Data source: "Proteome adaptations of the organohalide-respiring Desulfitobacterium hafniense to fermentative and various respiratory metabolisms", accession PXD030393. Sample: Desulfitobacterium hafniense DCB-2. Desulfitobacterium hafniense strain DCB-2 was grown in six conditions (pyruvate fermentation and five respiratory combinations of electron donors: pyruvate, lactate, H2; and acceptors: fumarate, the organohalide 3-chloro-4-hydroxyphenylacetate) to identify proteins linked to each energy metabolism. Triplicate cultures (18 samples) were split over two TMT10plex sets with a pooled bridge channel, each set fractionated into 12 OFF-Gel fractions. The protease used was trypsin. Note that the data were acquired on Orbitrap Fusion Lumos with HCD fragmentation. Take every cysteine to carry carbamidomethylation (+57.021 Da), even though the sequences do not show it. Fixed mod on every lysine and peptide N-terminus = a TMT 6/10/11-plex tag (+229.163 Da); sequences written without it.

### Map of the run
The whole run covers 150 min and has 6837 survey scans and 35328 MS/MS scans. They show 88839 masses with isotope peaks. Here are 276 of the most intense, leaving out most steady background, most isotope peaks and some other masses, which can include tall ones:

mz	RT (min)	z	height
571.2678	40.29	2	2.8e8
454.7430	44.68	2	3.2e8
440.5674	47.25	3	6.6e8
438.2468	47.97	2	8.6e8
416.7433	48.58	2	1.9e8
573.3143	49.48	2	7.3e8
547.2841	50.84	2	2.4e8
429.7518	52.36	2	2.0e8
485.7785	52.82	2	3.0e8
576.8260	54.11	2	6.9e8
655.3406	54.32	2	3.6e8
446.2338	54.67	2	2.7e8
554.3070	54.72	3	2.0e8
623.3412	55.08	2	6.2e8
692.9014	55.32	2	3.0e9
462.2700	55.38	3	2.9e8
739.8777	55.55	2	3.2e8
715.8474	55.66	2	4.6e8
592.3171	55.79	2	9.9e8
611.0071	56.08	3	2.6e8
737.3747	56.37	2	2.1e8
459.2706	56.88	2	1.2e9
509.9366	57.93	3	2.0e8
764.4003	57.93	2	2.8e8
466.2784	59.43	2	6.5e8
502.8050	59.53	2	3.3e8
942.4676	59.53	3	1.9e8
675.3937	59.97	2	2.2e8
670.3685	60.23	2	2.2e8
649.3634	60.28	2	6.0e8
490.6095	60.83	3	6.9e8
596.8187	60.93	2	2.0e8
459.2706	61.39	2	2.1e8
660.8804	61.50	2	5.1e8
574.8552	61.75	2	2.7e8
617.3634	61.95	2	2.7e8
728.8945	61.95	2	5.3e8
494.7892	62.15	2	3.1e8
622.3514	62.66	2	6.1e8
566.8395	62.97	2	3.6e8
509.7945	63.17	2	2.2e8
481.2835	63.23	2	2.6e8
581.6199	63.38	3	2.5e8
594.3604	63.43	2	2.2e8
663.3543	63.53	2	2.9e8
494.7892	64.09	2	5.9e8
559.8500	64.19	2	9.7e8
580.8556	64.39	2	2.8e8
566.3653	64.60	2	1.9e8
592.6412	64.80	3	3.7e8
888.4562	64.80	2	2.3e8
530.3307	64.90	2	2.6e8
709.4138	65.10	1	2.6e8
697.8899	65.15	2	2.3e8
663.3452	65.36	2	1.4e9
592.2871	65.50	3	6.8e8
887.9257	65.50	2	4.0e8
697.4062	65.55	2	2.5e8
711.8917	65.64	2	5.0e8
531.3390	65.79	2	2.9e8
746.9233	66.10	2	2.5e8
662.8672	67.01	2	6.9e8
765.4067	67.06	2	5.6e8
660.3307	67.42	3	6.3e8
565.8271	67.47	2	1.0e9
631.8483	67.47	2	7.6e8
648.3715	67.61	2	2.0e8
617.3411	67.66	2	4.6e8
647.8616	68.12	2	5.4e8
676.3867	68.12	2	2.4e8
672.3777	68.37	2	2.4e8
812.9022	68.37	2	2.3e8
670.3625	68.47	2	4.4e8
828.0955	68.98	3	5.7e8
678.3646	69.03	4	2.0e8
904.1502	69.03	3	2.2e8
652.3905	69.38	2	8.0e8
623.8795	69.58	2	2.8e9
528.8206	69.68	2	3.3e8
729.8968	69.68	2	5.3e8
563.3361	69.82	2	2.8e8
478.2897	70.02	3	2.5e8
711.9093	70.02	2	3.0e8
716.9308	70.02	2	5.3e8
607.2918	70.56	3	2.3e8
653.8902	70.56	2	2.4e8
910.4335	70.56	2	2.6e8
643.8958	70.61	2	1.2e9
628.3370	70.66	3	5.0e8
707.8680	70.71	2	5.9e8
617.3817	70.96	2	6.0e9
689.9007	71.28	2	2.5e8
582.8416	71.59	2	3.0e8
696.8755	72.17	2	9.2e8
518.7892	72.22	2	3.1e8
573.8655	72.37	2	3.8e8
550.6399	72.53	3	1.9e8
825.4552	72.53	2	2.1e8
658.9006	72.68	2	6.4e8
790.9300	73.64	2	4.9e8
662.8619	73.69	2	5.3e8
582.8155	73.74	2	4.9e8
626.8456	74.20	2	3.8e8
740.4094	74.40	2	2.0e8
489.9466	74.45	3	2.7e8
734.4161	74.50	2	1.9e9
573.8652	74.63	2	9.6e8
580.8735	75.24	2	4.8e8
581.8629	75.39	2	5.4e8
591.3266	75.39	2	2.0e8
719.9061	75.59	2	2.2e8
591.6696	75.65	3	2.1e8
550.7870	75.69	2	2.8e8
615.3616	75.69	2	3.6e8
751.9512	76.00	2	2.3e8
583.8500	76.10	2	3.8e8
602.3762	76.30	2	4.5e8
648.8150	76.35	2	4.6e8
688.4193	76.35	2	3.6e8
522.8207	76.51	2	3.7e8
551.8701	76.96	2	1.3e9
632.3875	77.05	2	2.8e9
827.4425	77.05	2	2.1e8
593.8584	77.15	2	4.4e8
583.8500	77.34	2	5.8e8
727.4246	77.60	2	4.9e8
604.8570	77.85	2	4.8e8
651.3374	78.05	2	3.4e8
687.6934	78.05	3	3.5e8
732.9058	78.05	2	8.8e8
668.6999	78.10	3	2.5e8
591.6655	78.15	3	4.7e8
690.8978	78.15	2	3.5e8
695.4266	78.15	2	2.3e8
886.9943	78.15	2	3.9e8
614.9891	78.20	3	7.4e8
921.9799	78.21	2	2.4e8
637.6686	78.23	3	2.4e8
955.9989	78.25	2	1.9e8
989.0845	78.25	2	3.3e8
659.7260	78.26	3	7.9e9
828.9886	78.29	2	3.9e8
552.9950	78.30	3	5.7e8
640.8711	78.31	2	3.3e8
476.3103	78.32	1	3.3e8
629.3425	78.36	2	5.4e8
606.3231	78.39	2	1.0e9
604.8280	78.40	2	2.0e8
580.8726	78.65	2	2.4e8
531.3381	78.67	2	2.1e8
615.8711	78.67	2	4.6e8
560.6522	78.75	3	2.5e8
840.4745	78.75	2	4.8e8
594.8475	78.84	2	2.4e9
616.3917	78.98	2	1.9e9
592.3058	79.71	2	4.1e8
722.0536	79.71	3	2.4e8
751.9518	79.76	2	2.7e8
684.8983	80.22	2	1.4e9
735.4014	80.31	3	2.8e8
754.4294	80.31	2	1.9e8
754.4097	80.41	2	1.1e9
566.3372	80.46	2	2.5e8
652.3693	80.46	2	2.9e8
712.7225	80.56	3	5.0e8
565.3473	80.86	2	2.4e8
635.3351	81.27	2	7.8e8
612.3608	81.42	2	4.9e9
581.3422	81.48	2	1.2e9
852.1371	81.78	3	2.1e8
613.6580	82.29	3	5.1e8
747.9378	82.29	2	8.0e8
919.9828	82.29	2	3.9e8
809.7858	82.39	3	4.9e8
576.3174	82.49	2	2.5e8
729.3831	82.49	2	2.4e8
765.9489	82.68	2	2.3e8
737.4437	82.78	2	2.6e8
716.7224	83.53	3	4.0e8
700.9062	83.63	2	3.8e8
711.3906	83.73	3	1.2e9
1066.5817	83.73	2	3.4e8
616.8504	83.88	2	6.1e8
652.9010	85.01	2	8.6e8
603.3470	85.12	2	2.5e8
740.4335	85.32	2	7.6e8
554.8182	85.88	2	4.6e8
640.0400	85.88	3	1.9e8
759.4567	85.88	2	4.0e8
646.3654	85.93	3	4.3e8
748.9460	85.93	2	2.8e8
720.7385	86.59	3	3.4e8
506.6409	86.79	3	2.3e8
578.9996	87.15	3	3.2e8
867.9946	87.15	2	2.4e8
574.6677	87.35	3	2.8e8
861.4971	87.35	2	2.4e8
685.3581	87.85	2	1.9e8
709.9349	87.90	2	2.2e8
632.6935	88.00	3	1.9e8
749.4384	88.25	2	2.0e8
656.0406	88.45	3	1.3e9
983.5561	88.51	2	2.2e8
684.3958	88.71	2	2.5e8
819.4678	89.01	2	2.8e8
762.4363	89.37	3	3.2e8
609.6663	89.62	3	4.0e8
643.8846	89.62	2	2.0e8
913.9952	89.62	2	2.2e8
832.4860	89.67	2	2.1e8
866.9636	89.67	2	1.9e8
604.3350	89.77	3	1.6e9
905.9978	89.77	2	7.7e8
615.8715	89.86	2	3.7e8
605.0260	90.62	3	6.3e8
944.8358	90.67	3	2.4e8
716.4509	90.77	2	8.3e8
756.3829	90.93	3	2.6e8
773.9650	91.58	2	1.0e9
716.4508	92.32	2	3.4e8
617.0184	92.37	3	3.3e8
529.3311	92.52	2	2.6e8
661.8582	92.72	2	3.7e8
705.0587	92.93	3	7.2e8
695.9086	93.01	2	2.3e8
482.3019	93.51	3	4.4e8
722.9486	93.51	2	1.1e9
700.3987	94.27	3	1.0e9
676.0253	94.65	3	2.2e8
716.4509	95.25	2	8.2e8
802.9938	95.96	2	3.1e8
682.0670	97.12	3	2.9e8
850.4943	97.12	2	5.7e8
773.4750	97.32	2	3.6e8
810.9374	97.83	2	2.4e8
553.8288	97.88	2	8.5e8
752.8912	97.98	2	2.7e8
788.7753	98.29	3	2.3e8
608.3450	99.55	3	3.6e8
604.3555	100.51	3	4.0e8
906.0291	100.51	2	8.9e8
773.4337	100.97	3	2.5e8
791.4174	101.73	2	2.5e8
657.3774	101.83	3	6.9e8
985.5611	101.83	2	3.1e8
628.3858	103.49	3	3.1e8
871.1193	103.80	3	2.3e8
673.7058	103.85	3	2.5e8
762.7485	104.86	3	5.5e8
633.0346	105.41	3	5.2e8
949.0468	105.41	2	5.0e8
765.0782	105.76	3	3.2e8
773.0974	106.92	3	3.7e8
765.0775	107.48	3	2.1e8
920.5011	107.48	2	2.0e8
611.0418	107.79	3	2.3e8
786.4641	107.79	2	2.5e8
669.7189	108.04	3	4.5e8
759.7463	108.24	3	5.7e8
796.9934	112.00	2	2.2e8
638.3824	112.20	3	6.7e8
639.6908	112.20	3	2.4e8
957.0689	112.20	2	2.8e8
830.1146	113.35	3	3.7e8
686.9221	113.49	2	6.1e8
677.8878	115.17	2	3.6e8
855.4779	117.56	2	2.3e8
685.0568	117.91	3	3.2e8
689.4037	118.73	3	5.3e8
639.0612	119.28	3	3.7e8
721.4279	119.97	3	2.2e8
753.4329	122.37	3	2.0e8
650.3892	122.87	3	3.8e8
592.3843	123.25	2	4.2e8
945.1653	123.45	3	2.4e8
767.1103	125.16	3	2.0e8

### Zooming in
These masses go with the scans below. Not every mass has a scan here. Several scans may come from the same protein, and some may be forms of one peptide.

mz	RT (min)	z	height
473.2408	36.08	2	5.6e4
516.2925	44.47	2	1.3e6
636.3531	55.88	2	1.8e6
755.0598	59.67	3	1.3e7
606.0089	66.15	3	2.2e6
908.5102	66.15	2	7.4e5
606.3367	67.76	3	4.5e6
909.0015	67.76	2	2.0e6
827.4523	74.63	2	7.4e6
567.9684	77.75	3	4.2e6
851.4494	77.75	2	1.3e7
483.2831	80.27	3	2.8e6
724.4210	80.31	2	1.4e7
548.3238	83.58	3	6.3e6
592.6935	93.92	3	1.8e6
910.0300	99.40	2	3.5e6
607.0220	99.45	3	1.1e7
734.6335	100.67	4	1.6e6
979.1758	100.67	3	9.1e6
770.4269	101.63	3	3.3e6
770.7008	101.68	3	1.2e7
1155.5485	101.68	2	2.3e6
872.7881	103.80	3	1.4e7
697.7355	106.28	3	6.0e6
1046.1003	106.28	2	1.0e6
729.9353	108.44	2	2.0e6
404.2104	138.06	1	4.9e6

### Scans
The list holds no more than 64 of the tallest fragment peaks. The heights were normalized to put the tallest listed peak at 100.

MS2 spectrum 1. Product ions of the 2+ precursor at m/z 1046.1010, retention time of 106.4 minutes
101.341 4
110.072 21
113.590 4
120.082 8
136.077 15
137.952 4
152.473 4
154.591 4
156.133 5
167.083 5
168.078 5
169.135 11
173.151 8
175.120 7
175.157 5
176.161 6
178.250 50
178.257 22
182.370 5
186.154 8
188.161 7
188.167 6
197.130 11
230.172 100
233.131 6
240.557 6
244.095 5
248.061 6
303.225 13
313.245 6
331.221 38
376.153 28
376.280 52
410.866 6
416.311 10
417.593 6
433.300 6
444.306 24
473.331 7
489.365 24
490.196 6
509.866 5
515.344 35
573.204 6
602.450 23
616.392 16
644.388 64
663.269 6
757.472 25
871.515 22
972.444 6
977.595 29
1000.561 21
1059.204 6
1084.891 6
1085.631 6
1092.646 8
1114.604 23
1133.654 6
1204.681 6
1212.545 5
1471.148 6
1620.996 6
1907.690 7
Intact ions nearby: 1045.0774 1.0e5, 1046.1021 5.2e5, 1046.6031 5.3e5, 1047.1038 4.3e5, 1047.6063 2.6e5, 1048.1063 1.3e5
Proposed sequence: TIAELNENPYDILK
Match confidence: 99%
Competing matches: none in contention
From: Aconitate hydratase domain protein (Dhaf_1133, B8FZW9)
Fragment matches: 376.280 y1, 489.365 y2, 602.450 y3, 977.595 y6, 331.221 b1, 444.306 b2, 515.344 b3, 644.388 b4, 757.472 b5, 871.515 b6, 1000.561 b7, 1114.604 b8, 303.225 a1, 416.311 a2, 616.392 a4, 244.095 internal-NE, 376.153 internal-PYD, 490.196 internal-NPYD, 136.077 Y immonium, 230.172 intact tag

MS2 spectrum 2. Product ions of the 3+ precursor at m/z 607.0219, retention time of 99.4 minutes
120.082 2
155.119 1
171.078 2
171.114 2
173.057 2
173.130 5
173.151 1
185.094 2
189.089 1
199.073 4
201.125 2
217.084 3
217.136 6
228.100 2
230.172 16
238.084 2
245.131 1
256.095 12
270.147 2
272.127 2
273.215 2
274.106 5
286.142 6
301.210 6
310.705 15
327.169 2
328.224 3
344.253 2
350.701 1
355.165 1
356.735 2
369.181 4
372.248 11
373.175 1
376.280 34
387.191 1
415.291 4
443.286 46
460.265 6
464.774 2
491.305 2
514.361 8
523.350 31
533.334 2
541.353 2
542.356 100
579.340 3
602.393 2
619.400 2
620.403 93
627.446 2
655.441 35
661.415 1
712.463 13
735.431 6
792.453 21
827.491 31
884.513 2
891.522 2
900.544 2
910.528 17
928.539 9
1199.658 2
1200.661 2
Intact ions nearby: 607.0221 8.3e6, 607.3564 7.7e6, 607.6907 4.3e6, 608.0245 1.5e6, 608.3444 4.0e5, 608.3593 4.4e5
Proposed sequence: AAAVIGDTVGDPFK
Match confidence: 99%
Competing matches: none in contention
From: Putative K(+)-stimulated pyrophosphate-energized sodium pump (hppA, B8FXV7)
Fragment matches: 376.280 y1, 523.350 y2, 620.403 y3, 310.705 y3++, 735.431 y4, 792.453 y5, 891.522 y6, 301.210 b1, 372.248 b2, 443.286 b3, 542.356 b4, 655.441 b5, 712.463 b6, 827.491 b7, 928.539 b8, 1199.658 b11, 602.393 y3-H2O, 910.528 b8-H2O, 273.215 a1, 344.253 a2, 415.291 a3, 514.361 a4, 627.446 a5, 900.544 a8, 171.114 internal-AV, 173.057 internal-GD, 173.130 internal-TV-CO, 189.089 internal-DT-CO, 199.073 internal-DT-H2O, 201.125 internal-TV, 217.084 internal-DT, 217.136 internal-PF-CO, 245.131 internal-PF, 256.095 internal-GDT-H2O, 272.127 internal-VGD, 274.106 internal-GDT, 286.142 internal-IGD, 369.181 internal-VGDP, 373.175 internal-GDTV, 387.191 internal-IGDT, 120.082 F immonium, 230.172 intact tag, 1200.661 b11 iso1

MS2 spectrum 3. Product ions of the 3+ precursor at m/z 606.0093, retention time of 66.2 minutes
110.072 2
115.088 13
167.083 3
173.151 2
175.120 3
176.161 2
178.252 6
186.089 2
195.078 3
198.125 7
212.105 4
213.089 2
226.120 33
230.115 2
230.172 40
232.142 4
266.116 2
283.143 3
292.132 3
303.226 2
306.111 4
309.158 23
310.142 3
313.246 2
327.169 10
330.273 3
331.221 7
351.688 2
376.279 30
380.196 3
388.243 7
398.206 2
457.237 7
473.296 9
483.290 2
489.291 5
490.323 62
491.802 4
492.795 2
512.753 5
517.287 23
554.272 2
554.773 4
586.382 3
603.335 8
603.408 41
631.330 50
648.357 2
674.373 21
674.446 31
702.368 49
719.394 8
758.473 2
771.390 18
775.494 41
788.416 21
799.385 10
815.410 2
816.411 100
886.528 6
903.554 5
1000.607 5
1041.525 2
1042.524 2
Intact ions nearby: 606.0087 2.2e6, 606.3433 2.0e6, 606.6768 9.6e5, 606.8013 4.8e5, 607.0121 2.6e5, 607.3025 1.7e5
Proposed sequence: TGENANPQTALNK
Match confidence: 99%
Competing matches: none in contention
From: Putative K(+)-stimulated pyrophosphate-energized sodium pump (hppA, B8FXV7)
Fragment matches: 376.279 y1, 490.323 y2, 603.408 y3, 674.446 y4, 775.494 y5, 903.554 y6, 1000.607 y7, 331.221 b1, 388.243 b2, 517.287 b3, 631.330 b4, 702.368 b5, 816.411 b6, 1041.525 b8, 473.296 y2-NH3, 586.382 y3-NH3, 758.473 y5-NH3, 886.528 y6-NH3, 491.802 y7-H2O++, 799.385 b6-NH3, 303.226 a1, 489.291 a3, 603.335 a4, 674.373 a5, 788.416 a6, 186.089 internal-NA, 198.125 internal-PQ-CO, 212.105 internal-NP, 226.120 internal-PQ, 230.115 internal-QT, 283.143 internal-ANP, 309.158 internal-PQT-H2O, 327.169 internal-PQT, 398.206 internal-PQTA, 230.172 intact tag, 1042.524 b8 iso1

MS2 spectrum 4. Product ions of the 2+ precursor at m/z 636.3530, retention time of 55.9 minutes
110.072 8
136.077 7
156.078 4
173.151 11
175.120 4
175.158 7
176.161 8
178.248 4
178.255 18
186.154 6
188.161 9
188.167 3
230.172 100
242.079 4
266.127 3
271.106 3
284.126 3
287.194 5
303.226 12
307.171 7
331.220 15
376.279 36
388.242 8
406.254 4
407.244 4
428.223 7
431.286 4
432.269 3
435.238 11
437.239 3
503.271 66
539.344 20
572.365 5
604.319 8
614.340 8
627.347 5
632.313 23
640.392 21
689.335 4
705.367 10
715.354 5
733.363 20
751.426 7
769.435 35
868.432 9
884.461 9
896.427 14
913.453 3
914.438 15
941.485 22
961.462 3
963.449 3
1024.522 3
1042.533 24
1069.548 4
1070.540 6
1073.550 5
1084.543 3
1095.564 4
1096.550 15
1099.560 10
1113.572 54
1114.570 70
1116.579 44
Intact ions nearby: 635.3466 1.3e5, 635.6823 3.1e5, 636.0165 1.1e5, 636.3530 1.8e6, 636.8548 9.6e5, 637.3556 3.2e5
Proposed sequence: TGDETYK
Match confidence: 99%
Competing matches: none in contention
From: Cytochrome bd ubiquinol oxidase subunit I (Dhaf_1310, B8G248)
Fragment matches: 376.279 y1, 539.344 y2, 640.392 y3, 769.435 y4, 884.461 y5, 941.485 y6, 331.220 b1, 388.242 b2, 503.271 b3, 632.313 b4, 733.363 b5, 896.427 b6, 751.426 y4-H2O, 715.354 b5-H2O, 303.226 a1, 604.319 a4, 705.367 a5, 868.432 a6, 627.347 precursor-H2O++, 136.077 Y immonium, 230.172 intact tag

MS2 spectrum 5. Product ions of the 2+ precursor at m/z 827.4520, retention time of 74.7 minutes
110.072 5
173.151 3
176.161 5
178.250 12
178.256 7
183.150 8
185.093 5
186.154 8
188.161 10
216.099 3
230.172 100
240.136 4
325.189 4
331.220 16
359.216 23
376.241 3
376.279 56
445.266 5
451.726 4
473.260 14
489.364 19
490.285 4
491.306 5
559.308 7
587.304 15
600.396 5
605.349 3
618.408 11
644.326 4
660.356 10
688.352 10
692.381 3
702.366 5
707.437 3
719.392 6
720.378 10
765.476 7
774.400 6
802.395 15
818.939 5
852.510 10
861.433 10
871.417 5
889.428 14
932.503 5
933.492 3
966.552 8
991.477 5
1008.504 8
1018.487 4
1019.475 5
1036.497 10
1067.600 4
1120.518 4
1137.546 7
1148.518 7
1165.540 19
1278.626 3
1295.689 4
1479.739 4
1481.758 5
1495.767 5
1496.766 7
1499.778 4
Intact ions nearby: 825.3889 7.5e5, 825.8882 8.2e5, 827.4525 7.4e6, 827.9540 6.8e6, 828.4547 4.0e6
Proposed sequence: ENNTNSFEIK
Match confidence: 99%
Competing matches: none in contention
From: Cytochrome bd ubiquinol oxidase subunit I (Dhaf_1310, B8G248)
Fragment matches: 376.279 y1, 489.364 y2, 618.408 y3, 765.476 y4, 852.510 y5, 966.552 y6, 1067.600 y7, 1295.689 y9, 359.216 b1, 473.260 b2, 587.304 b3, 688.352 b4, 802.395 b5, 889.428 b6, 1036.497 b7, 1165.540 b8, 1278.626 b9, 600.396 y3-H2O, 871.417 b6-H2O, 1018.487 b7-H2O, 1019.475 b7-NH3, 1148.518 b8-NH3, 331.220 a1, 445.266 a2, 559.308 a3, 660.356 a4, 774.400 a5, 861.433 a6, 1008.504 a7, 1137.546 a8, 818.939 precursor-NH3++, 216.099 internal-NT, 230.172 intact tag

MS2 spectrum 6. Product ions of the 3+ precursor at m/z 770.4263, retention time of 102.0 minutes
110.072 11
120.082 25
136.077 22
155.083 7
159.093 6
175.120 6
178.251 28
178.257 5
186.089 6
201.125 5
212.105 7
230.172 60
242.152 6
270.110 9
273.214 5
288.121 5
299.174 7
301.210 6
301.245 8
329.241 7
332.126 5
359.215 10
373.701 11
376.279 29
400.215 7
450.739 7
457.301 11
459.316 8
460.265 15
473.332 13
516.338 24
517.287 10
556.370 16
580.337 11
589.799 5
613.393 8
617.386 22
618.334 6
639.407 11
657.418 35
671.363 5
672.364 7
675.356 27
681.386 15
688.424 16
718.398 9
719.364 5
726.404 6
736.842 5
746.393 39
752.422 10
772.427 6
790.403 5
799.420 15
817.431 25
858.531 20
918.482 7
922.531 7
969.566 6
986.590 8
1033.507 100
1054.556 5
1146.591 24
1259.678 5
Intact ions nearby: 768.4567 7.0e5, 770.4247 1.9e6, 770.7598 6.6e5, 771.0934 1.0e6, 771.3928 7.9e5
Proposed sequence: ASETGAATN[Deamidated]IIQGLATGM[Oxidation]K
Match confidence: 99%
Competing matches: none in contention
From: Putative K(+)-stimulated pyrophosphate-energized sodium pump (hppA, B8FXV7)
Fragment matches: 376.279 y1, 580.337 y3, 681.386 y4, 752.422 y5, 922.531 y7, 301.210 b1, 517.287 b3, 618.334 b4, 675.356 b5, 746.393 b6, 817.431 b7, 918.482 b8, 1033.507 b9, 1146.591 b10, 1259.678 b11, 459.316 y2-CH4SO, 516.338 y3-CH4SO, 617.386 y4-CH4SO, 688.424 y5-CH4SO, 858.531 y7-CH4SO, 986.590 y8-CH4SO, 799.420 b7-H2O, 273.214 a1, 718.398 a6, 242.152 internal-GLA, 270.110 internal-ETG-H2O, 288.121 internal-ETG, 299.174 internal-IQG, 230.172 intact tag

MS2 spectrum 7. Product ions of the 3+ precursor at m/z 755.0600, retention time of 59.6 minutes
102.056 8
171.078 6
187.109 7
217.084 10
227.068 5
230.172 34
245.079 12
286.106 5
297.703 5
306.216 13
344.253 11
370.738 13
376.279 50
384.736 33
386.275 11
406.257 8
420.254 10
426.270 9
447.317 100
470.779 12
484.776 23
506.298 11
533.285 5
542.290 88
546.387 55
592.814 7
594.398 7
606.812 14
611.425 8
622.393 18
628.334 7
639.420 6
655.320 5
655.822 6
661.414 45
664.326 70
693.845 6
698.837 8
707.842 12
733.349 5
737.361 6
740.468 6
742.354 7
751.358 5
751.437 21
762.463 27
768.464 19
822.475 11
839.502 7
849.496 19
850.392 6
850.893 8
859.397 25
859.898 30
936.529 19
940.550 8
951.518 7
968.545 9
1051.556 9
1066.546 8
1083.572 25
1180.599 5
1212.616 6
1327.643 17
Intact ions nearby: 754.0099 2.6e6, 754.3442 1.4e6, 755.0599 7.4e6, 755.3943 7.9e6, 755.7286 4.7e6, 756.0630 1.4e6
Proposed sequence: RGPVEAEDEDSSTDVAK
Match confidence: 99%
Competing matches: none in contention
From: Cytochrome bd ubiquinol oxidase subunit I (Dhaf_1310, B8G248)
Fragment matches: 376.279 y1, 447.317 y2, 546.387 y3, 661.414 y4, 762.463 y5, 849.496 y6, 936.529 y7, 1051.556 y8, 1180.599 y9, 386.275 b1, 639.420 b4, 768.464 b5, 384.736 b5++, 839.502 b6, 420.254 b6++, 968.545 b7, 484.776 b7++, 1083.572 b8, 542.290 b8++, 1212.616 b9, 606.812 b9++, 1327.643 b10, 664.326 b10++, 707.842 b11++, 751.358 b12++, 859.397 b14++, 426.270 b2-NH3, 622.393 b4-NH3, 751.437 b5-NH3, 822.475 b6-NH3, 951.518 b7-NH3, 1066.546 b8-NH3, 533.285 b8-H2O++, 655.320 b10-H2O++, 698.837 b11-H2O++, 742.354 b12-H2O++, 850.392 b14-H2O++, 611.425 a4, 740.468 a5, 940.550 a7, 217.084 internal-TD, 227.068 internal-ED-H2O, 245.079 internal-ED, 102.056 E immonium, 230.172 intact tag, 655.822 b10-H2O++ iso1, 850.893 b14-H2O++ iso1, 859.898 b14++ iso1

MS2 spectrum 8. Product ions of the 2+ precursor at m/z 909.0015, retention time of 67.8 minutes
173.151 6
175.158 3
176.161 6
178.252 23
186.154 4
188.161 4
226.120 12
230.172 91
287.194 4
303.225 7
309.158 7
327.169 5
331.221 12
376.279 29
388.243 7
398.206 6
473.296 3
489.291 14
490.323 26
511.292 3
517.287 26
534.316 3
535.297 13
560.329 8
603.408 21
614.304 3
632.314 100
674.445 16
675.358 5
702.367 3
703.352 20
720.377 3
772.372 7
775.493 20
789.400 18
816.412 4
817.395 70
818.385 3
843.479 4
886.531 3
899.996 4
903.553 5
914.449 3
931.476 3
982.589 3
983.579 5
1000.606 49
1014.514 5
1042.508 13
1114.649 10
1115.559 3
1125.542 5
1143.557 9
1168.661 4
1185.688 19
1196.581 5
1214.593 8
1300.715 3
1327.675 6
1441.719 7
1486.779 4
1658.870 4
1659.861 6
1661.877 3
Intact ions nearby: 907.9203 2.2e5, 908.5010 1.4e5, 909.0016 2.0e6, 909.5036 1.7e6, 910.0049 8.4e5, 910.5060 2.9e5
Compared with scan 3, the neutral mass is about 0.98 Da heavier. The peaks in common include that scan's b3, y1, y2, y3, y4, y5, y6 and y7. Moved by the same mass: scan 3's b4 to 632.314, b5 to 703.352, b6 to 817.395, b8 to 1042.508.
Proposed sequence: TGEN[Deamidated]ANPQTALNK
Match confidence: 99%
Competing matches: none in contention
From: Putative K(+)-stimulated pyrophosphate-energized sodium pump (hppA, B8FXV7)
Fragment matches: 376.279 y1, 490.323 y2, 603.408 y3, 674.445 y4, 775.493 y5, 903.553 y6, 1000.606 y7, 1114.649 y8, 1185.688 y9, 1300.715 y10, 1486.779 y12, 331.221 b1, 388.243 b2, 517.287 b3, 632.314 b4, 703.352 b5, 817.395 b6, 914.449 b7, 1042.508 b8, 1143.557 b9, 1214.593 b10, 1327.675 b11, 1441.719 b12, 473.296 y2-NH3, 886.531 y6-NH3, 982.589 y7-H2O, 983.579 y7-NH3, 1168.661 y9-NH3, 614.304 b4-H2O, 1125.542 b9-H2O, 1196.581 b10-H2O, 303.225 a1, 489.291 a3, 675.358 a5, 789.400 a6, 1014.514 a8, 1115.559 a9, 899.996 precursor-H2O++, 226.120 internal-PQ, 309.158 internal-PQT-H2O, 327.169 internal-PQT, 398.206 internal-PQTA, 511.292 internal-PQTAL, 230.172 intact tag

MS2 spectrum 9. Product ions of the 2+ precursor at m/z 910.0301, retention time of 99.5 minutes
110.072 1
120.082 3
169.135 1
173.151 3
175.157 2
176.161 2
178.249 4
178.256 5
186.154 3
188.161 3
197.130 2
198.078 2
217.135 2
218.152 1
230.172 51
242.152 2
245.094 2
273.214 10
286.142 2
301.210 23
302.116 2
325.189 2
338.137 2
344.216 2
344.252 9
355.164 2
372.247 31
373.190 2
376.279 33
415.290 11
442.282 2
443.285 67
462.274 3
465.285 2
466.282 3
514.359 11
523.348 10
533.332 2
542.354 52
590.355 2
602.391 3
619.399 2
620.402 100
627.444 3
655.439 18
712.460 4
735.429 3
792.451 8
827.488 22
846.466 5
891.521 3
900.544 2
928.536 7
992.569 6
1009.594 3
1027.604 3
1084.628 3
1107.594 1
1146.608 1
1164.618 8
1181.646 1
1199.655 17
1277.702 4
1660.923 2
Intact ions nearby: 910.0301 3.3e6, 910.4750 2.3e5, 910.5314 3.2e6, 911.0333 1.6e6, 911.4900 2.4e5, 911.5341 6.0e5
Same neutral mass as scan 2, in a different charge state and at about the same time. The peaks in common include that scan's b8, b11, y1, y2, y3, y4, y5 and y6.
Proposed sequence: AAAVIGDTVGDPFK
Match confidence: 99%
Competing matches: none in contention
From: Putative K(+)-stimulated pyrophosphate-energized sodium pump (hppA, B8FXV7)
Fragment matches: 376.279 y1, 523.348 y2, 620.402 y3, 735.429 y4, 792.451 y5, 891.521 y6, 992.569 y7, 1107.594 y8, 1164.618 y9, 1277.702 y10, 301.210 b1, 372.247 b2, 443.285 b3, 542.354 b4, 655.439 b5, 712.460 b6, 827.488 b7, 928.536 b8, 1027.604 b9, 1084.628 b10, 1199.655 b11, 602.391 y3-H2O, 1146.608 y9-H2O, 1009.594 b9-H2O, 1181.646 b11-H2O, 273.214 a1, 344.252 a2, 415.290 a3, 514.359 a4, 627.444 a5, 900.544 a8, 242.152 internal-AAV, 286.142 internal-IGD, 120.082 F immonium, 230.172 intact tag

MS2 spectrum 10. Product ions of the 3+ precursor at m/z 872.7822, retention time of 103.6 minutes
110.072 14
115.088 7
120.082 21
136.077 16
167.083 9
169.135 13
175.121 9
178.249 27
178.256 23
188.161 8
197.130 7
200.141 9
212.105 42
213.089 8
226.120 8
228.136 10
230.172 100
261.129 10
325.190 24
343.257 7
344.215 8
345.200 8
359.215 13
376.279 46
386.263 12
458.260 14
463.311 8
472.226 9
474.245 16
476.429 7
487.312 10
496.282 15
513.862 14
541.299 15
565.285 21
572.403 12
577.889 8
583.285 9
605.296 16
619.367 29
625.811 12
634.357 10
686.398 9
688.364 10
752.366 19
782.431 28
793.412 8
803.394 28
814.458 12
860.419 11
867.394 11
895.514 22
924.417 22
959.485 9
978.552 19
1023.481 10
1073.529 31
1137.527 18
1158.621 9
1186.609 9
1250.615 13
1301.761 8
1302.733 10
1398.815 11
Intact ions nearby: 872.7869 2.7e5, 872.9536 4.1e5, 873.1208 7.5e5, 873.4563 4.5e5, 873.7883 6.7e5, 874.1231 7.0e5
Proposed sequence: no confident match

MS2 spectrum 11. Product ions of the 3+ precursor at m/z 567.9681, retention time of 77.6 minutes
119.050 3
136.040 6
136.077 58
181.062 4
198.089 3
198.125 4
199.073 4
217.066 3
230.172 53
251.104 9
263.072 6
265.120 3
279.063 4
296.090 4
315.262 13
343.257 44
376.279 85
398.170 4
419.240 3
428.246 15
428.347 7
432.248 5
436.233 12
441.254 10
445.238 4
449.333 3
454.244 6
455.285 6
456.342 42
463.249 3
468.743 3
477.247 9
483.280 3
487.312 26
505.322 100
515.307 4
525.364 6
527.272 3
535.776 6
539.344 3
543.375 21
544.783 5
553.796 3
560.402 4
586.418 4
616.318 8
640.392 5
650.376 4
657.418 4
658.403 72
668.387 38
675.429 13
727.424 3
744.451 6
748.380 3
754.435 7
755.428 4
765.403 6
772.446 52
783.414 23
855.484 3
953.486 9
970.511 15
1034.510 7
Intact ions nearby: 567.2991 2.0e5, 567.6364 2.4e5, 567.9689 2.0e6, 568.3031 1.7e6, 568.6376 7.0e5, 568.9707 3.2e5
Proposed sequence: LISDNM[Oxidation]DYEK
Match confidence: 99%
Competing matches: none in contention
From: ATP synthase subunit a (atpB, B8FZ40)
Fragment matches: 376.279 y1, 505.322 y2, 668.387 y3, 783.414 y4, 343.257 b1, 456.342 b2, 543.375 b3, 658.403 b4, 772.446 b5, 1034.510 b7, 487.312 y2-H2O, 650.376 y3-H2O, 765.403 y4-H2O, 525.364 b3-H2O, 640.392 b4-H2O, 754.435 b5-H2O, 855.484 b6-CH4SO, 970.511 b7-CH4SO, 315.262 a1, 428.347 a2, 744.451 a5, 263.072 internal-M[Oxidation]D, 136.077 Y immonium, 230.172 intact tag

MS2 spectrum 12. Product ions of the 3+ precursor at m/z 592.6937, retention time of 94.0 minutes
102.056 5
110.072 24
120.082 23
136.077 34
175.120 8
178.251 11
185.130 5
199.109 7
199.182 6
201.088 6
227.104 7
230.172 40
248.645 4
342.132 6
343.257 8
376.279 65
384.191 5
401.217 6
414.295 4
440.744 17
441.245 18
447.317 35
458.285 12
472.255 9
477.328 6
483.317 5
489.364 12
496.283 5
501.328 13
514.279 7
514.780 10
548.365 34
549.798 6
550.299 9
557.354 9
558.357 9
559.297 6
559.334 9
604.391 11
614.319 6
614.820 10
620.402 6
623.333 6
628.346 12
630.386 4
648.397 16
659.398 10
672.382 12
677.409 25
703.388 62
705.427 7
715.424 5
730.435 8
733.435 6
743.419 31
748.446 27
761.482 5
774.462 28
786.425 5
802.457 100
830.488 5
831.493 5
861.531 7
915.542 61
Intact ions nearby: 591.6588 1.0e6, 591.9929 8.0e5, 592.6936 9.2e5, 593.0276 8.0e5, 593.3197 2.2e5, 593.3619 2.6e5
Proposed sequence: LTDSGVIIAETAK
Match confidence: 99%
Competing matches: none in contention
From: Methyltransferase (Dhaf_3830, B8FRT6)
Fragment matches: 376.279 y1, 447.317 y2, 548.365 y3, 677.409 y4, 748.446 y5, 861.531 y6, 343.257 b1, 559.334 b3, 703.388 b5, 802.457 b6, 915.542 b7, 659.398 y4-H2O, 730.435 y5-H2O, 774.462 a6, 185.130 internal-IA, 201.088 internal-AE, 102.056 E immonium, 230.172 intact tag

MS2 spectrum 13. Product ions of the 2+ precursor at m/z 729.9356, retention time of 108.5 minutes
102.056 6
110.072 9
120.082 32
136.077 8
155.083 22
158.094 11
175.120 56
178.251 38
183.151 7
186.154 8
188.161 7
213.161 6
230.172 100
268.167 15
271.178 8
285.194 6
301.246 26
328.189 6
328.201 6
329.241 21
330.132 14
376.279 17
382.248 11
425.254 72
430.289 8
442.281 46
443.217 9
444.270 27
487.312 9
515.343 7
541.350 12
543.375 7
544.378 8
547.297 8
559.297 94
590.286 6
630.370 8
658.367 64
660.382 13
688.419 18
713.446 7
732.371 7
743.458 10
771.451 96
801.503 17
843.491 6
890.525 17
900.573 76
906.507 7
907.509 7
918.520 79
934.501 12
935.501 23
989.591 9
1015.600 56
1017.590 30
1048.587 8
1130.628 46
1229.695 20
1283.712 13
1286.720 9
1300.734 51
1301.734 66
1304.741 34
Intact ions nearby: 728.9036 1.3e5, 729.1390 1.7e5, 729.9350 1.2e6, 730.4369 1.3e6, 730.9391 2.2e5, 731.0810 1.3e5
Proposed sequence: VDDVLFVPGIR
Match confidence: 99%
Competing matches: none in contention
From: Aconitate hydratase domain protein (Dhaf_1133, B8FZW9)
Fragment matches: 175.120 y1, 442.281 y4, 541.350 y5, 271.178 y5++, 688.419 y6, 801.503 y7, 900.573 y8, 1015.600 y9, 1130.628 y10, 329.241 b1, 444.270 b2, 559.297 b3, 658.367 b4, 771.451 b5, 918.520 b6, 1017.590 b7, 158.094 y1-NH3, 328.201 y3-NH3, 425.254 y4-NH3, 301.246 a1, 630.370 a4, 743.458 a5, 890.525 a6, 989.591 a7, 155.083 internal-PG, 213.161 internal-VL, 268.167 internal-PGI, 328.189 internal-DVL, 330.132 internal-DDV, 443.217 internal-DDVL, 120.082 F immonium, 230.172 intact tag

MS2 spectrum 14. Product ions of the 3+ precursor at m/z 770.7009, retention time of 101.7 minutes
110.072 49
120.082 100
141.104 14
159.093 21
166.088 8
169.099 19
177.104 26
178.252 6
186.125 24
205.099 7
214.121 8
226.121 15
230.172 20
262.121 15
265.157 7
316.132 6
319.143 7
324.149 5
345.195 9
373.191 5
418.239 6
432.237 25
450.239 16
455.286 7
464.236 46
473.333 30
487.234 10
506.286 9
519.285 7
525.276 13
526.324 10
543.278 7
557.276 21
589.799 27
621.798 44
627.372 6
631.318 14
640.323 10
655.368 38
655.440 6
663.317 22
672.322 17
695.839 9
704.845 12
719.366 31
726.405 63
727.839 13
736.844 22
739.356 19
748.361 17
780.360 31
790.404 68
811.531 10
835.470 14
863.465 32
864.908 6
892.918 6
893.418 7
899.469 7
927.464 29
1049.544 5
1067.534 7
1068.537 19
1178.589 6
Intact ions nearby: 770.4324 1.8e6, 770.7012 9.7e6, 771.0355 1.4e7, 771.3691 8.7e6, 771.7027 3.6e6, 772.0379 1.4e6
Proposed sequence: M[Oxidation]AAAEAHWETESPAGFNVF
Match confidence: 99%
Competing matches: none in contention
From: Cytochrome bd ubiquinol oxidase subunit I (Dhaf_1310, B8G248)
Fragment matches: 166.088 y1, 265.157 y2, 519.285 b3, 719.366 b5, 790.404 b6, 927.464 b7, 464.236 b7++, 557.276 b8++, 621.798 b9++, 672.322 b10++, 736.844 b11++, 780.360 b12++, 892.918 b15++, 455.286 b3-CH4SO, 526.324 b4-CH4SO, 655.368 b5-CH4SO, 726.405 b6-CH4SO, 863.465 b7-CH4SO, 1049.544 b8-CH4SO, 1178.589 b9-CH4SO, 663.317 b10-H2O++, 727.839 b11-H2O++, 899.469 a7, 141.104 internal-PA-CO, 169.099 internal-PA, 177.104 internal-GF-CO, 186.125 internal-NV-CO, 205.099 internal-GF, 214.121 internal-NV, 226.121 internal-PAG, 262.121 internal-FN, 316.132 internal-WE, 319.143 internal-GFN, 324.149 internal-HW, 373.191 internal-PAGF, 487.234 internal-PAGFN, 110.072 H immonium, 120.082 F immonium, 159.093 W immonium, 230.172 intact tag, 893.418 b15++ iso1

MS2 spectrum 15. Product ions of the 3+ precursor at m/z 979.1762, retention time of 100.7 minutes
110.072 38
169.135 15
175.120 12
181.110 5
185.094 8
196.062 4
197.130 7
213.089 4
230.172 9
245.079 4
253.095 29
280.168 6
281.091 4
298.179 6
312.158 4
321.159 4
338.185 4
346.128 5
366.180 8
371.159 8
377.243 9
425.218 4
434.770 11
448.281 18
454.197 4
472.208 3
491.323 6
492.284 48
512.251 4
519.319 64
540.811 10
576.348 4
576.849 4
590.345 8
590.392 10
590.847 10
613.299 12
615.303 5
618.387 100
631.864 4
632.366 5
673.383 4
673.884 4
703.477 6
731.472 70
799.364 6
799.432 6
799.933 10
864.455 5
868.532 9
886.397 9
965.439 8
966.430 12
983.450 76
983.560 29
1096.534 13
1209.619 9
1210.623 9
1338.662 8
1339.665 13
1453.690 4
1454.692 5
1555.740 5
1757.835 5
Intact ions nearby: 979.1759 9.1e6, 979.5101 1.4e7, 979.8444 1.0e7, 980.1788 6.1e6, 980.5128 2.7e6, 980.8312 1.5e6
Proposed sequence: FAAVIHDPVTTTDELIPSGETSSYR
Match confidence: 99%
Competing matches: none in contention
From: Aconitate hydratase domain protein (Dhaf_1133, B8FZW9)
Fragment matches: 175.120 y1, 338.185 y2, 425.218 y3, 512.251 y4, 613.299 y5, 799.364 y7, 886.397 y8, 983.450 y9, 1096.534 y10, 1209.619 y11, 1338.662 y12, 1453.690 y13, 377.243 b1, 448.281 b2, 519.319 b3, 618.387 b4, 731.472 b5, 868.532 b6, 434.770 b6++, 983.560 b7, 492.284 b7++, 540.811 b8++, 590.345 b9++, 799.432 b13++, 321.159 y2-NH3, 965.439 y9-H2O, 966.430 y9-NH3, 631.864 b10-H2O++, 491.323 a3, 590.392 a4, 703.477 a5, 169.135 internal-PV-CO, 185.094 internal-PS, 197.130 internal-PV, 213.089 internal-DP, 245.079 internal-DE, 253.095 internal-HD, 280.168 internal-PVT-H2O, 298.179 internal-PVT, 312.158 internal-DPV, 346.128 internal-TDE, 366.180 internal-IHD, 371.159 internal-PSGE, 472.208 internal-PSGET, 615.303 internal-PVTTTD, 110.072 H immonium, 230.172 intact tag, 590.847 b9++ iso1, 632.366 b10-H2O++ iso1, 799.933 b13++ iso1, 1210.623 y11 iso1, 1339.665 y12 iso1, 1454.692 y13 iso1

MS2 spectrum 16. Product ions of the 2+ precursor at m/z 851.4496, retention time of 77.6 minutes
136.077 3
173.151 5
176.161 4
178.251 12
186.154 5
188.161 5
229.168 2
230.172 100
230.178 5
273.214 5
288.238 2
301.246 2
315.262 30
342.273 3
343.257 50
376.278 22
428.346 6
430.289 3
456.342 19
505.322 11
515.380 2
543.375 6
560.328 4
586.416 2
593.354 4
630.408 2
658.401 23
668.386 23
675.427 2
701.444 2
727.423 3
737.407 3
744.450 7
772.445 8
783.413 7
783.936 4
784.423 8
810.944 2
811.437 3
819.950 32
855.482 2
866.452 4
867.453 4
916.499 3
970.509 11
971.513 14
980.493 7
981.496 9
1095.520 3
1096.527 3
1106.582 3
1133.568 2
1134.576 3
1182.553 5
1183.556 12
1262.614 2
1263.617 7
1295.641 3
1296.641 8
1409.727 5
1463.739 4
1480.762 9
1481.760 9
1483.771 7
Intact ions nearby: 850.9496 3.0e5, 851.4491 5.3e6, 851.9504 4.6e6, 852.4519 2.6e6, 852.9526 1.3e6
The same neutral mass as scan 11, in a different charge state and at about the same time. Shared peaks include that scan's b2, b3, b4, b5, y1, y2, y3 and y4.
Proposed sequence: LISDNM[Oxidation]DYEK
Match confidence: 99%
Competing matches: none in contention
From: ATP synthase subunit a (atpB, B8FZ40)
Fragment matches: 376.278 y1, 505.322 y2, 668.386 y3, 783.413 y4, 343.257 b1, 456.342 b2, 543.375 b3, 658.401 b4, 772.445 b5, 866.452 y5-CH4SO, 980.493 y6-CH4SO, 1095.520 y7-CH4SO, 1182.553 y8-CH4SO, 1295.641 y9-CH4SO, 855.482 b6-CH4SO, 970.509 b7-CH4SO, 1133.568 b8-CH4SO, 1262.614 b9-CH4SO, 315.262 a1, 428.346 a2, 515.380 a3, 630.408 a4, 744.450 a5, 136.077 Y immonium, 230.172 intact tag, 867.453 y5-CH4SO iso1, 971.513 b7-CH4SO iso1, 1096.527 y7-CH4SO iso1

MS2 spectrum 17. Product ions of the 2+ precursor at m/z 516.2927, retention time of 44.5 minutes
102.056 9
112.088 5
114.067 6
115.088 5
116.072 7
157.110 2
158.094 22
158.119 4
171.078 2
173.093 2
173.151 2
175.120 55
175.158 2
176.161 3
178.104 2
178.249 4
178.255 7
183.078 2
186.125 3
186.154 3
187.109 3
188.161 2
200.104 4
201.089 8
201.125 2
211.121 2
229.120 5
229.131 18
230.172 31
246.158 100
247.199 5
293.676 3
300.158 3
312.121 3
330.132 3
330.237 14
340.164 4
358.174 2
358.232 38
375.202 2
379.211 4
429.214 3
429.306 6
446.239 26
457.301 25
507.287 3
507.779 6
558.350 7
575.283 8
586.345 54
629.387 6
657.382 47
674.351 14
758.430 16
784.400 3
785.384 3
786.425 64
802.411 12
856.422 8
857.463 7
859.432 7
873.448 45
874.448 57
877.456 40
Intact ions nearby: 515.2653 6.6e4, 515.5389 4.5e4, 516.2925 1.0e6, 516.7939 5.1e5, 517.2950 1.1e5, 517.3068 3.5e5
Proposed sequence: QVEAEAR
Match confidence: 99%
Competing matches: none in contention
From: Aconitate hydratase domain protein (Dhaf_1133, B8FZW9)
Fragment matches: 175.120 y1, 246.158 y2, 375.202 y3, 446.239 y4, 575.283 y5, 674.351 y6, 358.232 b1, 457.301 b2, 586.345 b3, 657.382 b4, 786.425 b5, 857.463 b6, 157.110 y1-H2O, 158.094 y1-NH3, 229.131 y2-NH3, 358.174 y3-NH3, 429.214 y4-NH3, 330.237 a1, 429.306 a2, 558.350 a3, 629.387 a4, 758.430 a5, 507.287 precursor-H2O++, 507.779 precursor-NH3++, 173.093 internal-EA-CO, 183.078 internal-EA-H2O, 201.089 internal-EA, 201.125 internal-VE-CO, 229.120 internal-VE, 300.158 internal-VEA, 312.121 internal-EAE-H2O, 330.132 internal-EAE, 102.056 E immonium, 112.088 R-NH3 immonium, 230.172 intact tag

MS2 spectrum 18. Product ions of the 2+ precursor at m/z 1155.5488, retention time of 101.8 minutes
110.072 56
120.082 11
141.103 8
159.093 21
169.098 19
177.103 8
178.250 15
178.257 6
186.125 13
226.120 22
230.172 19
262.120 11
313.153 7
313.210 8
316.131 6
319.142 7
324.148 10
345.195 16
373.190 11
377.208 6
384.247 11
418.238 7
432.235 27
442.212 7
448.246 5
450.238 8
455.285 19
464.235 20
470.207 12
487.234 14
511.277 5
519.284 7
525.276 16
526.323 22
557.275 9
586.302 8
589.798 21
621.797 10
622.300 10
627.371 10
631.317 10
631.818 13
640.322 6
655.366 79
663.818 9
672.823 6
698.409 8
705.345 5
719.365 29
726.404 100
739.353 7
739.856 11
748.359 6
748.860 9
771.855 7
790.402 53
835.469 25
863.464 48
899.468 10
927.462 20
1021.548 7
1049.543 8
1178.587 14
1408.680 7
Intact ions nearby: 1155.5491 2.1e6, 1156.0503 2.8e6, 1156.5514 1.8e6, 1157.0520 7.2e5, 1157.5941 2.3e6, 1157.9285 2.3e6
The same neutral mass as scan 14, in a different charge state and at about the same time. Recurring here: scan 14's b3, b5, b6, b7 and b9++.
Proposed sequence: M[Oxidation]AAAEAHWETESPAGFNVF
Match confidence: 80%
Competing matches: something else, 20%
From: Cytochrome bd ubiquinol oxidase subunit I (Dhaf_1310, B8G248), if the peptide is right
Fragment matches: 377.208 b1, 448.246 b2, 519.284 b3, 719.365 b5, 790.402 b6, 927.462 b7, 621.797 b9++, 384.247 b2-CH4SO, 455.285 b3-CH4SO, 526.323 b4-CH4SO, 655.366 b5-CH4SO, 726.404 b6-CH4SO, 863.464 b7-CH4SO, 1049.543 b8-CH4SO, 1178.587 b9-CH4SO, 1408.680 b11-CH4SO, 899.468 a7, 226.120 internal-PAG, 313.153 internal-SPAG, 319.142 internal-GFN, 373.190 internal-PAGF, 487.234 internal-PAGFN, 586.302 internal-PAGFNV, 110.072 H immonium, 120.082 F immonium, 159.093 W immonium, 230.172 intact tag, 622.300 b9++ iso1

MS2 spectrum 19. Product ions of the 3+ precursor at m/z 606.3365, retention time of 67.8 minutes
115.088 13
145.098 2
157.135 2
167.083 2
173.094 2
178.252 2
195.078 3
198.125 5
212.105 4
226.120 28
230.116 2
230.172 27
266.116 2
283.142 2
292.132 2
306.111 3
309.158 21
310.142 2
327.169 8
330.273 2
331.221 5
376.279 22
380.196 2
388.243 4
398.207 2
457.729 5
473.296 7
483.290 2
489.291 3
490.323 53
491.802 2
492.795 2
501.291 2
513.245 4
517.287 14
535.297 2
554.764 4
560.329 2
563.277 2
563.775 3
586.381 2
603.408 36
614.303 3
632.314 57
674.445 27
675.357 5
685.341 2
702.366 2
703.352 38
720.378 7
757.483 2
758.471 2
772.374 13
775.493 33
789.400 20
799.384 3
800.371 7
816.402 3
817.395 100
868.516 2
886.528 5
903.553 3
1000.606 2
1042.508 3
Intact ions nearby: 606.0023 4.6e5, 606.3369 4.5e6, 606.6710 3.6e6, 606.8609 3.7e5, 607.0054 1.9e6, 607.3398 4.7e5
The same neutral mass as scan 8, at another charge and at about the same time. The peaks in common include that scan's b8, y1, y2, y3, y4, y5, y6 and y7.
Proposed sequence: TGEN[Deamidated]ANPQTALNK
Match confidence: 99%
Competing matches: none in contention
From: Putative K(+)-stimulated pyrophosphate-energized sodium pump (hppA, B8FXV7)
Fragment matches: 376.279 y1, 490.323 y2, 603.408 y3, 674.445 y4, 775.493 y5, 903.553 y6, 1000.606 y7, 331.221 b1, 388.243 b2, 517.287 b3, 632.314 b4, 703.352 b5, 817.395 b6, 1042.508 b8, 473.296 y2-NH3, 586.381 y3-NH3, 757.483 y5-H2O, 758.471 y5-NH3, 886.528 y6-NH3, 491.802 y7-H2O++, 614.303 b4-H2O, 685.341 b5-H2O, 799.384 b6-H2O, 800.371 b6-NH3, 489.291 a3, 675.357 a5, 789.400 a6, 145.098 internal-TA-CO, 173.094 internal-TA, 198.125 internal-PQ-CO, 212.105 internal-NP, 226.120 internal-PQ, 230.116 internal-QT, 283.142 internal-ANP, 309.158 internal-PQT-H2O, 327.169 internal-PQT, 398.207 internal-PQTA, 230.172 intact tag

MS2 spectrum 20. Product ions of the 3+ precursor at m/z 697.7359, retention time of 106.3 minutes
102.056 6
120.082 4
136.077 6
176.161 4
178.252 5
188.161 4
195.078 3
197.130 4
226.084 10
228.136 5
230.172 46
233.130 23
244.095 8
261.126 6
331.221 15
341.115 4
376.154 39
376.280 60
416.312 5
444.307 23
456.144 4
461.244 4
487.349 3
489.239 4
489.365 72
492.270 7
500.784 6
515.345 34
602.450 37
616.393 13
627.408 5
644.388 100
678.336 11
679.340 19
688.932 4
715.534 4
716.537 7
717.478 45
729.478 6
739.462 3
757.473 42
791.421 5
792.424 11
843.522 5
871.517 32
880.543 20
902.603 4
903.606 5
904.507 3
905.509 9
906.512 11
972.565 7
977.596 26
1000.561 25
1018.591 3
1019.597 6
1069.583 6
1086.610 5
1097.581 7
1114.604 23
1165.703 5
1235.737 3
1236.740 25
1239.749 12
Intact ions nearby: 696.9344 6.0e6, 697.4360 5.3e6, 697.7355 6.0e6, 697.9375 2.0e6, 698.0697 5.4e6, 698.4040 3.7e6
Same neutral mass as scan 1, in a different charge state and at about the same time. The peaks in common include that scan's b5, b6, b7, b8, y1, y2, y3 and y6.
Proposed sequence: TIAELNENPYDILK
Match confidence: 99%
Competing matches: none in contention
From: Aconitate hydratase domain protein (Dhaf_1133, B8FZW9)
Fragment matches: 376.280 y1, 489.365 y2, 602.450 y3, 717.478 y4, 880.543 y5, 977.596 y6, 331.221 b1, 444.307 b2, 515.345 b3, 644.388 b4, 757.473 b5, 871.517 b6, 1000.561 b7, 1114.604 b8, 739.462 b5-H2O, 1097.581 b8-NH3, 416.312 a2, 487.349 a3, 616.393 a4, 729.478 a5, 843.522 a6, 972.565 a7, 1086.610 a8, 226.084 internal-NE-H2O, 228.136 internal-LN, 233.130 internal-PY-CO, 244.095 internal-NE, 261.126 internal-PY, 376.154 internal-PYD, 489.239 internal-PYDI, 102.056 E immonium, 136.077 Y immonium, 230.172 intact tag

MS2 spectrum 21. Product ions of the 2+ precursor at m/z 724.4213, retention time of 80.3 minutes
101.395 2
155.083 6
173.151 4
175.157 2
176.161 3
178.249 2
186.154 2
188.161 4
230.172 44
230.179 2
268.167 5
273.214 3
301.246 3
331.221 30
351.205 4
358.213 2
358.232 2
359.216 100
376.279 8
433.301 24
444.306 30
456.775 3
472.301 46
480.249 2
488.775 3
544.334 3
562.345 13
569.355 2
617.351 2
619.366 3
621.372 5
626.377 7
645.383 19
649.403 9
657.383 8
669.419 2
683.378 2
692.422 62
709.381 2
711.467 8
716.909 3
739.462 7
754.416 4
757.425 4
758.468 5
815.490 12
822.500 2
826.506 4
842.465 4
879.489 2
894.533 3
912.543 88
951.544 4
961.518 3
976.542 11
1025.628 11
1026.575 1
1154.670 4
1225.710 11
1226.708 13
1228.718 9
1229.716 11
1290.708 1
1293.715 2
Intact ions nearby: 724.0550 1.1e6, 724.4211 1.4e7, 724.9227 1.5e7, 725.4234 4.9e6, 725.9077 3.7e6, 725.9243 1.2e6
Proposed sequence: EIPGLM[Oxidation]EGK
Match confidence: 99%
Competing matches: none in contention
From: Putative K(+)-stimulated pyrophosphate-energized sodium pump (hppA, B8FXV7)
Fragment matches: 376.279 y1, 433.301 y2, 562.345 y3, 709.381 y4, 879.489 y6, 976.542 y7, 488.775 y7++, 359.216 b1, 472.301 b2, 569.355 b3, 626.377 b4, 739.462 b5, 544.334 y3-H2O, 645.383 y4-CH4SO, 758.468 y5-CH4SO, 815.490 y6-CH4SO, 912.543 y7-CH4SO, 456.775 y7-CH4SO++, 1025.628 y8-CH4SO, 822.500 b6-CH4SO, 951.544 b7-CH4SO, 331.221 a1, 444.306 a2, 711.467 a5, 692.422 precursor-CH4SO++, 155.083 internal-PG, 268.167 internal-IPG, 230.172 intact tag

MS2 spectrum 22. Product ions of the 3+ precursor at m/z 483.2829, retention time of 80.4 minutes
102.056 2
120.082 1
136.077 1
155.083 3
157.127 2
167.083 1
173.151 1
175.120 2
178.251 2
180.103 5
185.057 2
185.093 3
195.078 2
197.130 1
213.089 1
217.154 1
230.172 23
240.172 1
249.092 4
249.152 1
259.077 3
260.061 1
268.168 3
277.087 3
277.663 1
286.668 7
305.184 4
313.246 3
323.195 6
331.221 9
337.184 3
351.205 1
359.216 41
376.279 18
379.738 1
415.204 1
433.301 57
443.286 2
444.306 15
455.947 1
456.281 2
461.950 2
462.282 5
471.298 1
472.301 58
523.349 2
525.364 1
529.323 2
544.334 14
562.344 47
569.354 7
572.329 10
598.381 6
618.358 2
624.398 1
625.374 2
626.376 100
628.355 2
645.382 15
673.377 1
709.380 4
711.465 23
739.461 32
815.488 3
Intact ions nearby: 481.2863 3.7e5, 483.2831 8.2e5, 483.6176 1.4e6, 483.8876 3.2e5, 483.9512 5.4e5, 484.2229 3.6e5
Same neutral mass as scan 21, at another charge and at about the same time. Recurring here: scan 21's b2, b3, b4, b5, y1, y2, y3 and y4.
Proposed sequence: EIPGLM[Oxidation]EGK
Match confidence: 99%
Competing matches: none in contention
From: Putative K(+)-stimulated pyrophosphate-energized sodium pump (hppA, B8FXV7)
Fragment matches: 376.279 y1, 433.301 y2, 217.154 y2++, 562.344 y3, 709.380 y4, 359.216 b1, 472.301 b2, 569.354 b3, 626.376 b4, 739.461 b5, 544.334 y3-H2O, 645.382 y4-CH4SO, 815.488 y6-CH4SO, 331.221 a1, 444.306 a2, 598.381 a4, 711.465 a5, 461.950 precursor-CH4SO+++, 155.083 internal-PG, 249.092 internal-M[Oxidation]E-CO, 259.077 internal-M[Oxidation]E-H2O, 268.168 internal-IPG, 277.087 internal-M[Oxidation]E, 415.204 internal-PGLM[Oxidation], 102.056 E immonium, 230.172 intact tag

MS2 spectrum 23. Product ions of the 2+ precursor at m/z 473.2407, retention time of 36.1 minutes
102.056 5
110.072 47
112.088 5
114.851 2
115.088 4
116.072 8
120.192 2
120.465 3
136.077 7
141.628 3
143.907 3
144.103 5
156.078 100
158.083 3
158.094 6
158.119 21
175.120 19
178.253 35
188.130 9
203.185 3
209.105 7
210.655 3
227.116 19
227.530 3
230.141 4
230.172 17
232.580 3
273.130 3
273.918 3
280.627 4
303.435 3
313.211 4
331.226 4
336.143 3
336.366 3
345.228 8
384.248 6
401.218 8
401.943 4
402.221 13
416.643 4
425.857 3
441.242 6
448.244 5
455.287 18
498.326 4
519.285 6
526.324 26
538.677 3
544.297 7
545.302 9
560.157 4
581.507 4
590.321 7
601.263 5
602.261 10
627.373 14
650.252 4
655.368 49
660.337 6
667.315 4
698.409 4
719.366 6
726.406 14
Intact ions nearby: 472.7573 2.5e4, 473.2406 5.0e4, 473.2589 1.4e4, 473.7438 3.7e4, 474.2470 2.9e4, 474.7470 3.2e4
Proposed sequence: M[Oxidation]AAAEAH
Match confidence: 98%
Competing matches: none in contention
From: Cytochrome bd ubiquinol oxidase subunit I (Dhaf_1310, B8G248)
Fragment matches: 156.078 y1, 227.116 y2, 448.244 b2, 519.285 b3, 590.321 b4, 719.366 b5, 209.105 y2-H2O, 384.248 b2-CH4SO, 455.287 b3-CH4SO, 526.324 b4-CH4SO, 655.368 b5-CH4SO, 726.406 b6-CH4SO, 441.242 precursor-CH4SO++, 102.056 E immonium, 110.072 H immonium, 230.172 intact tag

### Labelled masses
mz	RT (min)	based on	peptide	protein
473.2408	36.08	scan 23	M[Oxidation]AAAEAH	Cytochrome bd ubiquinol oxidase subunit I (B8G248)
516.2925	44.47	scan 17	QVEAEAR	Aconitate hydratase domain protein (B8FZW9)
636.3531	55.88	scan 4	TGDETYK	Cytochrome bd ubiquinol oxidase subunit I (B8G248)
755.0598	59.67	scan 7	RGPVEAEDEDSSTDVAK	Cytochrome bd ubiquinol oxidase subunit I (B8G248)
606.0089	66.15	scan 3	TGENANPQTALNK	hppA
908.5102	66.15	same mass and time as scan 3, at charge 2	TGENANPQTALNK	hppA
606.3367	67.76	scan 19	TGEN[Deamidated]ANPQTALNK	hppA
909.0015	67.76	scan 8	TGEN[Deamidated]ANPQTALNK	hppA
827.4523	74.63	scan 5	ENNTNSFEIK	Cytochrome bd ubiquinol oxidase subunit I (B8G248)
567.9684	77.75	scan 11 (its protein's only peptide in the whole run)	LISDNM[Oxidation]DYEK	atpB (rests on one peptide)
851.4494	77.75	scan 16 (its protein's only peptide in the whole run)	LISDNM[Oxidation]DYEK	atpB (rests on one peptide)
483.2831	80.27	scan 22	EIPGLM[Oxidation]EGK	hppA
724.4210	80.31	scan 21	EIPGLM[Oxidation]EGK	hppA
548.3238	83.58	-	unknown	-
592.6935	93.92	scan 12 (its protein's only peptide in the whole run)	LTDSGVIIAETAK	Methyltransferase (B8FRT6) (rests on one peptide)
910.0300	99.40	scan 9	AAAVIGDTVGDPFK	hppA
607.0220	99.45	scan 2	AAAVIGDTVGDPFK	hppA
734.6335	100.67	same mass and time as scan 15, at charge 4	FAAVIHDPVTTTDELIPSGETSSYR	Aconitate hydratase domain protein (B8FZW9)
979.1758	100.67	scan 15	FAAVIHDPVTTTDELIPSGETSSYR	Aconitate hydratase domain protein (B8FZW9)
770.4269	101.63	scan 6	ASETGAATN[Deamidated]IIQGLATGM[Oxidation]K	hppA
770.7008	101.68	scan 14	M[Oxidation]AAAEAHWETESPAGFNVF	Cytochrome bd ubiquinol oxidase subunit I (B8G248)
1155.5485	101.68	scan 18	M[Oxidation]AAAEAHWETESPAGFNVF (uncertain)	Cytochrome bd ubiquinol oxidase subunit I (B8G248), if the peptide is right
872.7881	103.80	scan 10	unknown	-
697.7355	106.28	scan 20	TIAELNENPYDILK	Aconitate hydratase domain protein (B8FZW9)
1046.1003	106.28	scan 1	TIAELNENPYDILK	Aconitate hydratase domain protein (B8FZW9)
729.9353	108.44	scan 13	VDDVLFVPGIR	Aconitate hydratase domain protein (B8FZW9)
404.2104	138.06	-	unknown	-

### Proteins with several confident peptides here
- Scans 1, 13, 15, 17 and 20: 4 peptides of Aconitate hydratase domain protein (Dhaf_1133, B8FZW9). These scans cover residues 328-348, 560-584 and 723-733 of its 783 residues.
- Scans 2, 3, 6, 8, 9, 19, 21 and 22: 4 peptides of Putative K(+)-stimulated pyrophosphate-energized sodium pump (hppA, B8FXV7). These scans cover residues 275-287, 360-378, 535-543 and 632-645 of its 671 residues.
- Scans 4, 5, 7, 14 and 23: 5 peptides of Cytochrome bd ubiquinol oxidase subunit I (Dhaf_1310, B8G248). These scans cover residues 42-48, 250-268, 274-283 and 440-456 of its 462 residues. Scan 18 may belong here too.